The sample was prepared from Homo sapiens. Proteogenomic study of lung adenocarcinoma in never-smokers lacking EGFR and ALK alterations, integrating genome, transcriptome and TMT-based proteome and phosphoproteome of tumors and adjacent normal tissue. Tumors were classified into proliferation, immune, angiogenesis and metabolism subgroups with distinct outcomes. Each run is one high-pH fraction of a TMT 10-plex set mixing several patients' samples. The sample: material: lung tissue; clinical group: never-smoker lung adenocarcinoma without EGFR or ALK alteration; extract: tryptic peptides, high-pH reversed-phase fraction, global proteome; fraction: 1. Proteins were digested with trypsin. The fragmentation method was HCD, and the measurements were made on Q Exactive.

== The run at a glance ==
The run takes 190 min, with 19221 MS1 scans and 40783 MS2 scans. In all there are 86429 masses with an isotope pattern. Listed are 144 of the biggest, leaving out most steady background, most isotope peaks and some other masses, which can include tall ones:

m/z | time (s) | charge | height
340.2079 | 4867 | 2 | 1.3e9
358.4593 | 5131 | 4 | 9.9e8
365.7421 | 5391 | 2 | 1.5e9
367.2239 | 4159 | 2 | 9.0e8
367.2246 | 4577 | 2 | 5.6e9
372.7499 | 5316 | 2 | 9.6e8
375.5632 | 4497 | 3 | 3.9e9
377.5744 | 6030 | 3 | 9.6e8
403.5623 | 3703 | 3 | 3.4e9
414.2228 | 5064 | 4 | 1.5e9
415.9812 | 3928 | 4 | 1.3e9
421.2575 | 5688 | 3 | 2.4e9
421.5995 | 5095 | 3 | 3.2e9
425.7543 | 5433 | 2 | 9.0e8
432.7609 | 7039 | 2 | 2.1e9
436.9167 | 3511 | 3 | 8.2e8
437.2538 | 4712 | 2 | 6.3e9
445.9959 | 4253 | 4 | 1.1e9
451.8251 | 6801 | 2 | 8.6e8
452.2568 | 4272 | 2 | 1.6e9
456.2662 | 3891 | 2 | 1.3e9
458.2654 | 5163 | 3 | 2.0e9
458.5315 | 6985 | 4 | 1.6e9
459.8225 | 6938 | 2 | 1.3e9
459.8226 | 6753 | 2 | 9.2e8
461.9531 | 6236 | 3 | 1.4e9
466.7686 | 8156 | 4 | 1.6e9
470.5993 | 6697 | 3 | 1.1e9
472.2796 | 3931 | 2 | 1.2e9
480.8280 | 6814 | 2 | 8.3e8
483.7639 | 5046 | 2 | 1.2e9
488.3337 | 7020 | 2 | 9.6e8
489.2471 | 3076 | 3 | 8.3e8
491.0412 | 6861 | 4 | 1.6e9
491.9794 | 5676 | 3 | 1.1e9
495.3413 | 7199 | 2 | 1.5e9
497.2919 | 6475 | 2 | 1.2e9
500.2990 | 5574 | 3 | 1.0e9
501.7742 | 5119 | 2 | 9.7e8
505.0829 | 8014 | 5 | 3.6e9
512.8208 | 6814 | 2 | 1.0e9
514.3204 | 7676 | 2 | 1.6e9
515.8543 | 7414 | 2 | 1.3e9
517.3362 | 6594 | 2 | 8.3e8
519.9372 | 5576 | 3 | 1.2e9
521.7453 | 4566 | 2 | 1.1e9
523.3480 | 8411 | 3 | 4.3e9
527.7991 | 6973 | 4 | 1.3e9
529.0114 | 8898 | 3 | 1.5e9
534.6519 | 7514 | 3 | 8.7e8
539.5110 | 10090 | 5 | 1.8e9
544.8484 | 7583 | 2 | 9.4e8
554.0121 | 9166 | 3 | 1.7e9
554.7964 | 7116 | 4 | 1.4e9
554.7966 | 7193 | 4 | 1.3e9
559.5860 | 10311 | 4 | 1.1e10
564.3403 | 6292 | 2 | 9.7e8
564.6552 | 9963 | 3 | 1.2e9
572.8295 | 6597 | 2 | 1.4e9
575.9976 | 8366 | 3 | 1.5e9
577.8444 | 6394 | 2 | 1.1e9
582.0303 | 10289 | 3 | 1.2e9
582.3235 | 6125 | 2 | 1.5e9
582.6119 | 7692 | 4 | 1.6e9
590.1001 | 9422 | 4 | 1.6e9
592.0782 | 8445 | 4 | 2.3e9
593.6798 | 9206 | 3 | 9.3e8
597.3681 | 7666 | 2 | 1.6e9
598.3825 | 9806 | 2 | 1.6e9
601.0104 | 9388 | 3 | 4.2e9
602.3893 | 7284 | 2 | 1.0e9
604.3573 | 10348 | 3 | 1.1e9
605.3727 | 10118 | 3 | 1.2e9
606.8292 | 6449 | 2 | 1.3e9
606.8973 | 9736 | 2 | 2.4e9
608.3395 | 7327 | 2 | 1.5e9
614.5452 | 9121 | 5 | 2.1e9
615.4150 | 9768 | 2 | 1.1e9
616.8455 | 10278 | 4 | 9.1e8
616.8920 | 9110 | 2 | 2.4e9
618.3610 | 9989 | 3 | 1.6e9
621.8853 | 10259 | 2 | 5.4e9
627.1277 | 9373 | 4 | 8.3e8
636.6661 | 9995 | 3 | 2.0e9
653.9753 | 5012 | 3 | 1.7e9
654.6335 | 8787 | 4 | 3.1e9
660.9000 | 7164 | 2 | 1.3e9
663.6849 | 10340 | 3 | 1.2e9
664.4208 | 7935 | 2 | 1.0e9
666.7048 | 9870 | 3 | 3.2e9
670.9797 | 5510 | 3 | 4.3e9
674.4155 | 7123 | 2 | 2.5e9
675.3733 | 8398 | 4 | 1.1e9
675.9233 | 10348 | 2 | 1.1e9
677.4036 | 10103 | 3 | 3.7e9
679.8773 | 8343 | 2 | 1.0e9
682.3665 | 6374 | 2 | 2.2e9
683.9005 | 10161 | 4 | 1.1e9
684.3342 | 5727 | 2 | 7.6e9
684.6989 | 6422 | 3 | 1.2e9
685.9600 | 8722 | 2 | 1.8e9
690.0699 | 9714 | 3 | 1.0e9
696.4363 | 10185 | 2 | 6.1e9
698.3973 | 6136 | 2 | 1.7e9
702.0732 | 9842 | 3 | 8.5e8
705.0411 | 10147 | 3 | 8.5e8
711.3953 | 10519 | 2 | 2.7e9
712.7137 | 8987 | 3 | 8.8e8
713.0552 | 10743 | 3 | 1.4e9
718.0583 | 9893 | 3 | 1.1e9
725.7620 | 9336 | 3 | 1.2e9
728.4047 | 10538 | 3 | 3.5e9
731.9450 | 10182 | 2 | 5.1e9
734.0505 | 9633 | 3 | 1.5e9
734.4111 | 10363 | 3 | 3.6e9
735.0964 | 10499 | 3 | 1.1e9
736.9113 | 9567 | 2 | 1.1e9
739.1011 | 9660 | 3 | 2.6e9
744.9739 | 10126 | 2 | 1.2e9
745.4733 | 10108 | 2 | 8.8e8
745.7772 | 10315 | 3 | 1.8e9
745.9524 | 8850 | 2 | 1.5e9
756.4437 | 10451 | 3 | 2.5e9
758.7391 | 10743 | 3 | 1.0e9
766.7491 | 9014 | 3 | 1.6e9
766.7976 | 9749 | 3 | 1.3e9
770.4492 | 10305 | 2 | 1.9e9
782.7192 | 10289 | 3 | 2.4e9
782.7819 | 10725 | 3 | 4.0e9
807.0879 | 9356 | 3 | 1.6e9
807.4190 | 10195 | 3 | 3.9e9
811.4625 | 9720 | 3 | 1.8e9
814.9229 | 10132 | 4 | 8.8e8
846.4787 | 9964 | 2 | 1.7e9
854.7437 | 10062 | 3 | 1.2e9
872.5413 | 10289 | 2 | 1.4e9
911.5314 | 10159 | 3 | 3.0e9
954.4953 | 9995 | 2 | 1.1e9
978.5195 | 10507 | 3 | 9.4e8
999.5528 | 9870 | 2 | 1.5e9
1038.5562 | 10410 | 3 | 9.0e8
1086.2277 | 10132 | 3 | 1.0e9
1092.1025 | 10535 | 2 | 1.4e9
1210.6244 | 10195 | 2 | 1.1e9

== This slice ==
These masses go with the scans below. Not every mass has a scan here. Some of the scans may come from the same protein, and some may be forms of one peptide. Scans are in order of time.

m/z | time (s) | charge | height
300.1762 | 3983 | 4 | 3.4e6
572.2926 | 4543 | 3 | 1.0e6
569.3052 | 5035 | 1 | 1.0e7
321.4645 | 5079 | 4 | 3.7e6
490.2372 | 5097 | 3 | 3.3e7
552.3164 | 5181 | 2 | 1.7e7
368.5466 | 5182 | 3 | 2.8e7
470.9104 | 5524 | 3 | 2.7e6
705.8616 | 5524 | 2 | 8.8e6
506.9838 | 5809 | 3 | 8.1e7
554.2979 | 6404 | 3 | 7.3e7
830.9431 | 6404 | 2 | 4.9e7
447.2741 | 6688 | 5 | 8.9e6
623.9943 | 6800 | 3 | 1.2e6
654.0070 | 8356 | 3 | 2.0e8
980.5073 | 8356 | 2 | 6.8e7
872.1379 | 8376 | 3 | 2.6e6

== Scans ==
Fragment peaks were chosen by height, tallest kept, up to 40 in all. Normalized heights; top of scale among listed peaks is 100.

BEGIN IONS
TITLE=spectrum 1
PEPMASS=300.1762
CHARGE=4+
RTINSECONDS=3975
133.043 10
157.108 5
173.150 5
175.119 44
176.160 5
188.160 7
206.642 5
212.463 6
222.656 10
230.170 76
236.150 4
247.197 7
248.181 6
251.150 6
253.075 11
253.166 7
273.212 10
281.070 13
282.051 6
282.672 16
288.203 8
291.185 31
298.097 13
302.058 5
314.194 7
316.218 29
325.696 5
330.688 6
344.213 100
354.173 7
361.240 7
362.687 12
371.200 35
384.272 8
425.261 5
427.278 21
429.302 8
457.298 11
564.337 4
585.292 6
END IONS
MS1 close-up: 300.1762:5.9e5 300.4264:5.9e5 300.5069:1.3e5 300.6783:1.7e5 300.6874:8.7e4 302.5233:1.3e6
Candidates, best first:
  (tmt)-NIC(cam)HLRR - 0.99
Protein: Extracellular matrix protein 1 (ECM1, Q16610)
Assigned peaks: b1 at 344.213, whole tag at 230.170, y1 at 175.119, y5 2+ at 371.200, y4 2+ at 291.185, a1 at 316.218, y3-NH3 at 427.278, y4-NH3 2+ at 282.672, internal C(cam)H at 298.097, y5-NH3 2+ at 362.687, b2 at 457.298, imm(C(cam)) at 133.043, y3 2+ at 222.656, a2 at 429.302, y2-NH3 at 314.194, internal HL at 251.150, y1-H2O at 157.108, y4-NH3 at 564.337

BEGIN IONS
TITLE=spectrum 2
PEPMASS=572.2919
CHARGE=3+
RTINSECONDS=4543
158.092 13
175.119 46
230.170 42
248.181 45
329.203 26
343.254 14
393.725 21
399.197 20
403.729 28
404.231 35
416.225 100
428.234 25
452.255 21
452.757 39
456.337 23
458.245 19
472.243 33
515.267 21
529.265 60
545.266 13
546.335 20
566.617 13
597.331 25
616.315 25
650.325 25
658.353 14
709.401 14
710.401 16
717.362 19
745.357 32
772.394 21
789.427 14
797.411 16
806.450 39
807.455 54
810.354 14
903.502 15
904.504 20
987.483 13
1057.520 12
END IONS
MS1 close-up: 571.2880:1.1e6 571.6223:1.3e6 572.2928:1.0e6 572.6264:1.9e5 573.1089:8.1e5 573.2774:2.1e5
Candidates, best first:
  (tmt)-RNNAEENLEPSGR - 0.90
Protein: OTU domain-containing protein 3 (OTUD3, Q5T2D3)
Assigned peaks: y4 at 416.225, b7 2+ at 529.265, y1 at 175.119, whole tag at 230.170, b6 2+ at 472.243, b3-NH3 at 597.331, b9 2+ at 650.325, y7 at 772.394, y4-NH3 at 399.197, b5-NH3 at 797.411, y6 at 658.353, y1-NH3 at 158.092, y5 at 545.266, parent-NH3 3+ at 566.617, b7 at 1057.520

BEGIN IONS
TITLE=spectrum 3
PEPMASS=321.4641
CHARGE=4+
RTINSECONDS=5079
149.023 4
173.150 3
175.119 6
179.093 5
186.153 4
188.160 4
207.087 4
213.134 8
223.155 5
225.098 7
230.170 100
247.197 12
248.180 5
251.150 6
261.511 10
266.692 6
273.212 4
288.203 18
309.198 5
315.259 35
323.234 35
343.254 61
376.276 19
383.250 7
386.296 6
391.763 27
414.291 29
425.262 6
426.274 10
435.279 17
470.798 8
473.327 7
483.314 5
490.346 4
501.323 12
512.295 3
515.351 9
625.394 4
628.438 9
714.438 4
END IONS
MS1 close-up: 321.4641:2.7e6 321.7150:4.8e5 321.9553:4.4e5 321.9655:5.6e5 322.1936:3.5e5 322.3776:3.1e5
Candidates, best first:
  (tmt)-LASHLRK(tmt) - 0.99
Protein: Apolipoprotein E (APOE, P02649)
Assigned peaks: whole tag at 230.170, b1 at 343.254, y3 2+ at 323.234, a1 at 315.259, b2 at 414.291, y4 2+ at 391.763, y1 at 376.276, y5 2+ at 435.279, b3 at 501.323, y4 3+ at 261.511, y5-H2O 2+ at 426.274, y3-NH3 at 628.438, y2-NH3 at 515.351, y6 2+ at 470.798, y4-NH3 2+ at 383.250, a3 at 473.327, internal SH at 225.098, y2 2+ at 266.692, internal HL at 251.150, a2 at 386.296, internal HL-CO at 223.155, b3-H2O at 483.314, internal SH-H2O at 207.087

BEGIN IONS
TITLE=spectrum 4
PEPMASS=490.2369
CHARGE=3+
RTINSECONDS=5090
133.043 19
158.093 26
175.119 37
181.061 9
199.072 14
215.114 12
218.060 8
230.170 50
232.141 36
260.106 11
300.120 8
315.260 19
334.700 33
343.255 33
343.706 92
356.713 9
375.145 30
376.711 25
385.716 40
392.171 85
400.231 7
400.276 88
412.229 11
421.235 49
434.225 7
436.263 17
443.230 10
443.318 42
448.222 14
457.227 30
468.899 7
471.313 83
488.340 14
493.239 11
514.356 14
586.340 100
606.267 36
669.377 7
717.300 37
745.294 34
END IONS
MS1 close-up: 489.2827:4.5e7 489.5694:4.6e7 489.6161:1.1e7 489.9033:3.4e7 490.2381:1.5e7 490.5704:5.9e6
Candidates, best first:
  (tmt)-LGADM(ox)EDVC(cam)GR picked at isotope +1 - 0.90
Protein: Apolipoprotein E (APOE, P02649)
Assigned peaks: b4 at 586.340, b2 at 400.276, y3 at 392.171, b3 at 471.313, whole tag at 230.170, a3 at 443.318, y6-H2O at 717.300, y1 at 175.119, y2 at 232.141, y5 at 606.267, b1 at 343.255, y3-NH3 at 375.145, y1-NH3 at 158.093, imm(C(cam)) at 133.043, a1 at 315.260, y2-NH3 at 215.114, internal VC(cam) at 260.106, internal C(cam)G at 218.060, b5-CH4SO at 669.377

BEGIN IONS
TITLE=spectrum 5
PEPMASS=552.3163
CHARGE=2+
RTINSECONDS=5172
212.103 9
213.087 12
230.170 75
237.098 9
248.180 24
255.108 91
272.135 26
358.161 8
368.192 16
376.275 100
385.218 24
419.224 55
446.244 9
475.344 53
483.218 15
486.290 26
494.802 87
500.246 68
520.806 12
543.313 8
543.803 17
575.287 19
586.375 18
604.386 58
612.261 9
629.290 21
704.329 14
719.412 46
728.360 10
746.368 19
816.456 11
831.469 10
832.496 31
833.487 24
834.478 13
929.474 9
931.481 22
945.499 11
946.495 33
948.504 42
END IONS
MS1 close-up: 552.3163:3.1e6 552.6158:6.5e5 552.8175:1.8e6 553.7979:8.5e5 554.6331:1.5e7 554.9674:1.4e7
Candidates, best first:
  DRLDEVK(tmt) - 0.99
Protein: Apolipoprotein E (APOE, P02649)
Assigned peaks: y1 at 376.275, b2-NH3 at 255.108, y6 2+ at 494.802, whole tag at 230.170, b4 at 500.246, y3 at 604.386, y2 at 475.344, y4 at 719.412, y5 at 832.496, b2 at 272.135, y6-NH3 2+ at 486.290, b3 at 385.218, b5 at 629.290, y3-H2O at 586.375, parent-NH3 2+ at 543.803, b3-NH3 at 368.192, b4-NH3 at 483.218, b6 at 728.360, b5-NH3 at 612.261, internal LDE at 358.161, parent-H2O 2+ at 543.313

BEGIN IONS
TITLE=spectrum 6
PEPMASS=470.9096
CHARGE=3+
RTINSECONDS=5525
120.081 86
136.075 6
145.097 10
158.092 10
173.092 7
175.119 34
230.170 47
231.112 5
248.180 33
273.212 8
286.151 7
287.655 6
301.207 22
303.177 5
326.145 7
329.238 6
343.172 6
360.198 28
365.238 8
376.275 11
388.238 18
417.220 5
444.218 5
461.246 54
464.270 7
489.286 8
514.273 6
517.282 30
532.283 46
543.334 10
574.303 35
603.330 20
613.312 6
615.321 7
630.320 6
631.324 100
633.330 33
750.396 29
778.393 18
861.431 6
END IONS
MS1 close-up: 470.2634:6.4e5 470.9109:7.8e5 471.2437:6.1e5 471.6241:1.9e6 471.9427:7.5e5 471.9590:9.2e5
Candidates, best first:
  (tmt)-ASEGGFTATGQR - 0.99
Protein: Extracellular matrix protein 1 (ECM1, Q16610)
Assigned peaks: b5 at 631.324, imm(F) at 120.081, y4 at 461.246, whole tag at 230.170, y5 at 532.283, b4 at 574.303, y1 at 175.119, y6 at 633.330, b3 at 517.282, a6 at 750.396, y3 at 360.198, b1 at 301.207, a5 at 603.330, b2 at 388.238, b6 at 778.393, y1-NH3 at 158.092, internal TA-CO at 145.097, a1 at 273.212, a3 at 489.286, y6-H2O at 615.321, y2-NH3 at 286.151, internal TA at 173.092, b7-H2O at 861.431, y3-NH3 at 343.172, y5-H2O at 514.273, b5-H2O at 613.312, y4-NH3 at 444.218, y2 at 303.177

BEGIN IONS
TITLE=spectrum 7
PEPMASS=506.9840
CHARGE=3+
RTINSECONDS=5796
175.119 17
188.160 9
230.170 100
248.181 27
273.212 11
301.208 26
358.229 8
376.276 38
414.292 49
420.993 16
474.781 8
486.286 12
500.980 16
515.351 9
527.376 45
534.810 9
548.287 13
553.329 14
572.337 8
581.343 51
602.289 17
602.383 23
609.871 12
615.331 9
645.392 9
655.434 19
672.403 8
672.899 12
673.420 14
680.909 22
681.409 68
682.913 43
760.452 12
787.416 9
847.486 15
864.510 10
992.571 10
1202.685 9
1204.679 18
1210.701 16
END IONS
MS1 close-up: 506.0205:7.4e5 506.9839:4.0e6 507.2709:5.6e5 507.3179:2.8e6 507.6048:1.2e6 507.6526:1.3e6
Candidates, best first:
  (tmt)-ALLQSSASRK(tmt) - 0.99
Protein: Proliferation-associated protein 2G4 (PA2G4, Q9UQ80)
Assigned peaks: whole tag at 230.170, b2 at 414.292, b3 at 527.376, y1 at 376.276, b1 at 301.208, y3-NH3 at 602.383, b4 at 655.434, parent-H2O 3+ at 500.980, y6-NH3 at 847.486, y8 2+ at 553.329, y4-NH3 at 673.420, y5-NH3 at 760.452, y9 2+ at 609.871, a1 at 273.212, y6 at 864.510, y7 at 992.571, y2-NH3 at 515.351, b9 2+ at 572.337

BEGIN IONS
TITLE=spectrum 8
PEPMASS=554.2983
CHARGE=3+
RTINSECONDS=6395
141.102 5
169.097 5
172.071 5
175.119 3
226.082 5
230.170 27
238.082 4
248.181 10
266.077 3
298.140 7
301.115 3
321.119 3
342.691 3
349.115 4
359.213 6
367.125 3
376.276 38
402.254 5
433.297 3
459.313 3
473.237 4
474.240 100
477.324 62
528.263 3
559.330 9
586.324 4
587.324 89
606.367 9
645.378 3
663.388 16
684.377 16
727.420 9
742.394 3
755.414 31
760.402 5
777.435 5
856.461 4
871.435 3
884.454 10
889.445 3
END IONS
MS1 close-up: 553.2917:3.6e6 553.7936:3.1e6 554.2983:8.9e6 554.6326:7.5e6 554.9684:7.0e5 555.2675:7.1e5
Candidates, best first:
  (tmt)-EDLPAENGETK(tmt) - 0.99
Protein: Non-histone chromosomal protein HMG-14 (HMGN1, P05114)
Assigned peaks: b2 at 474.240, b3 at 587.324, y2 at 477.324, y1 at 376.276, b5 at 755.414, whole tag at 230.170, y4 at 663.388, b4 at 684.377, b6 at 884.454, a5 at 727.420, y3 at 606.367, a3 at 559.330, internal PAE at 298.140, b1 at 359.213, internal PA at 169.097, y5 at 777.435, internal NG at 172.071, y5-NH3 at 760.402, internal PA-CO at 141.102, a6 at 856.461, y4-H2O at 645.378, y2-H2O at 459.313, internal ENG at 301.115, y6-NH3 at 889.445

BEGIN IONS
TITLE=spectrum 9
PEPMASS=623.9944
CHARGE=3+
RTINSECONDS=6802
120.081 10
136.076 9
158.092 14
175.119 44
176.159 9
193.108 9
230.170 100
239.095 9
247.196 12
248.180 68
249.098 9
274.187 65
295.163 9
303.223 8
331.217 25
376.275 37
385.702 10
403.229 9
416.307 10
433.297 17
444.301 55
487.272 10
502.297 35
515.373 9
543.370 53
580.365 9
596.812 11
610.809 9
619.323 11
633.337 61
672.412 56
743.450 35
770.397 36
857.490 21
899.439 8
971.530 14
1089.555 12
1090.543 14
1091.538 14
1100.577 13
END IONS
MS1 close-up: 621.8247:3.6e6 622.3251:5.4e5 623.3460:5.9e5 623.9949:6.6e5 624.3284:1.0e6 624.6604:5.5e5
Candidates, best first:
  (tmt)-TLVEANNEHMVEVR - 0.99
Protein: Lysine-specific demethylase 6A (KDM6A, O15550) (or a close relative)
Assigned peaks: whole tag at 230.170, y2 at 274.187, y5 at 633.337, b4 at 672.412, b2 at 444.301, b3 at 543.370, y1 at 175.119, y6 at 770.397, y4 at 502.297, b5 at 743.450, b1 at 331.217, b6 at 857.490, y1-NH3 at 158.092, b7 at 971.530, b8 at 1100.577, b9 2+ at 619.323, y6 2+ at 385.702, a2 at 416.307, y3 at 403.229, b9-NH3 2+ at 610.809, a3 at 515.373, y7 at 899.439, a1 at 303.223

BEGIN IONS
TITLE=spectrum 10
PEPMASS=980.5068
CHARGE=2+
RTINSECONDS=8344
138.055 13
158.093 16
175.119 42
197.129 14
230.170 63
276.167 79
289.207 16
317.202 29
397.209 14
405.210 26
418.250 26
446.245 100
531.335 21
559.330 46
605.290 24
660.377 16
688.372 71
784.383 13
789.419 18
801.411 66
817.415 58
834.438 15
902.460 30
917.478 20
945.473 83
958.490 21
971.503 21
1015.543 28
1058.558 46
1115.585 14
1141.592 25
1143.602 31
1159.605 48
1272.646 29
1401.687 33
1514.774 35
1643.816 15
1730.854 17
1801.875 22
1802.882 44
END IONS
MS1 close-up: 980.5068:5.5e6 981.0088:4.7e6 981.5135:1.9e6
Candidates, best first:
  (tmt)-SELEEQLTPVAEETR - 0.99
Protein: Apolipoprotein E (APOE, P02649)
Assigned peaks: b2 at 446.245, b6 at 945.473, y2 at 276.167, b4 at 688.372, y7 at 801.411, whole tag at 230.170, b5 at 817.415, b8 at 1159.605, b3 at 559.330, b7 at 1058.558, y1 at 175.119, y13 at 1514.774, y12 at 1401.687, y10 at 1143.602, y8 at 902.460, y11 at 1272.646, b1 at 317.202, y9 at 1015.543, y3 at 405.210, a2 at 418.250, b8-H2O at 1141.592, y5 at 605.290, parent-H2O 2+ at 971.503, a3 at 531.335, a6 at 917.478, a5 at 789.419, a1 at 289.207, a4 at 660.377, y1-NH3 at 158.093, y14 at 1643.816, internal PV at 197.129, internal PVAE at 397.209, y7-NH3 at 784.383

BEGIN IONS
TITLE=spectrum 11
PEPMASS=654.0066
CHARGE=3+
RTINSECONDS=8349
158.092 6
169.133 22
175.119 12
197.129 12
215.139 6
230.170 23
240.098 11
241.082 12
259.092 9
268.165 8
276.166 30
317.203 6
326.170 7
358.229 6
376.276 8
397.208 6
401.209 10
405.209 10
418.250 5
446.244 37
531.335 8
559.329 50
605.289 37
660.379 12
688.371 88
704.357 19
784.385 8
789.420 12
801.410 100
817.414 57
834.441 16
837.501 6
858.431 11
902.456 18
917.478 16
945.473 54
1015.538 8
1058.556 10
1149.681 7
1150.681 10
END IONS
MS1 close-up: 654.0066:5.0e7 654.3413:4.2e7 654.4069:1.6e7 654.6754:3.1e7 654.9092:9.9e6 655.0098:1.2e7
The same neutral mass as scan 10, at another charge and at about the same time. Shared peaks include that scan's b7, y1, y2, y3, y5, y7, y8 and y9.
Candidates, best first:
  (tmt)-SELEEQLTPVAEETR - 0.99
Protein: Apolipoprotein E (APOE, P02649)
Assigned peaks: y7 at 801.410, b4 at 688.371, b5 at 817.414, b6 at 945.473, b3 at 559.329, b2 at 446.244, y5 at 605.289, y2 at 276.166, whole tag at 230.170, internal PV-CO at 169.133, y6 at 704.357, y8 at 902.456, a6 at 917.478, y1 at 175.119, internal EE-H2O at 241.082, a5 at 789.420, a4 at 660.379, internal PV at 197.129, b7 at 1058.556, y7 2+ at 401.209, y3 at 405.209, internal EE at 259.092, y9 at 1015.538, a3 at 531.335, internal PVA at 268.165, y7-NH3 at 784.385, internal PVAE at 397.208, y1-NH3 at 158.092, internal LT at 215.139, b1 at 317.203, a2 at 418.250

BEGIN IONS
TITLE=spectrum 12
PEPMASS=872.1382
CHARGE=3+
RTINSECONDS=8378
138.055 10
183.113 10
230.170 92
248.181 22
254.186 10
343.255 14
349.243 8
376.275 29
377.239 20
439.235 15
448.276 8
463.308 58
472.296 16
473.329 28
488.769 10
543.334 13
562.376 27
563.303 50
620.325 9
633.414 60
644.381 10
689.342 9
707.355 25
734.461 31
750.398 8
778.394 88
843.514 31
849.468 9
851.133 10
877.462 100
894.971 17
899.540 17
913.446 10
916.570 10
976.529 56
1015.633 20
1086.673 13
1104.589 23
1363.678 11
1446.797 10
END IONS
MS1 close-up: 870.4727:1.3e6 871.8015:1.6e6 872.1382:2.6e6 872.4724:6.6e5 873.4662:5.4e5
Candidates, best first:
  (tmt)-FADGSAVVQSGDTAVM(ox)VTAVSK(tmt) - 0.90
Protein: Polyribonucleotide nucleotidyltransferase 1, mitochondrial (PNPT1, Q8TCS8)
Assigned peaks: b7 at 877.462, whole tag at 230.170, b6 at 778.394, y4 at 633.414, y2 at 463.308, b8 at 976.529, b3 at 563.303, y5 at 734.461, y1 at 376.275, y3 at 562.376, b5 at 707.355, b9 at 1104.589, b1 at 377.239, y8-CH4SO at 1015.633, y9-CH4SO at 1086.673, b12 at 1363.678, y13-CH4SO at 1446.797, y7-CH4SO at 916.570, b4 at 620.325, b5-H2O at 689.342, a7 at 849.468, b2 at 448.276, a1 at 349.243, a6 at 750.398

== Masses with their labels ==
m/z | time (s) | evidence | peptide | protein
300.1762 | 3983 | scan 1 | (tmt)-NIC(cam)HLRR | ECM1
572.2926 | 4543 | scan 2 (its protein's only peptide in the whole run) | (tmt)-RNNAEENLEPSGR | OTUD3 (rests on one peptide)
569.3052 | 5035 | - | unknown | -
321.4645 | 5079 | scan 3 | (tmt)-LASHLRK(tmt) | APOE
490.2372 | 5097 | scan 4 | (tmt)-LGADM(ox)EDVC(cam)GR picked at isotope +1 | APOE
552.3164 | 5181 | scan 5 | DRLDEVK(tmt) | APOE
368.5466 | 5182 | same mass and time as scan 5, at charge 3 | DRLDEVK(tmt) | APOE
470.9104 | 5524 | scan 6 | (tmt)-ASEGGFTATGQR | ECM1
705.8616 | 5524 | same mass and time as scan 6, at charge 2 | (tmt)-ASEGGFTATGQR | ECM1
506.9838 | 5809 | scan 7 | (tmt)-ALLQSSASRK(tmt) | PA2G4
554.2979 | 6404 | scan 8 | (tmt)-EDLPAENGETK(tmt) | HMGN1
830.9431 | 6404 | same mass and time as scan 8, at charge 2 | (tmt)-EDLPAENGETK(tmt) | HMGN1
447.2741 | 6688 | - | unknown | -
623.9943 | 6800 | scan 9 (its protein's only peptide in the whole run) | (tmt)-TLVEANNEHMVEVR | KDM6A (or a close relative) (rests on one peptide)
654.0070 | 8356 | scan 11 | (tmt)-SELEEQLTPVAEETR | APOE
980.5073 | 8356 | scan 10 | (tmt)-SELEEQLTPVAEETR | APOE
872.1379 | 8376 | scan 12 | (tmt)-FADGSAVVQSGDTAVM(ox)VTAVSK(tmt) | PNPT1

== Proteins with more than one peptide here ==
- Scans 1 and 6: 2 peptides of Extracellular matrix protein 1 (ECM1, Q16610). These scans cover residues 20-31 and 311-317 of its 540 residues.
- Scans 3, 4, 5, 10 and 11: 4 peptides of Apolipoprotein E (APOE, P02649). These scans cover residues 94-108, 122-132, 155-161 and 245-251 of its 317 residues.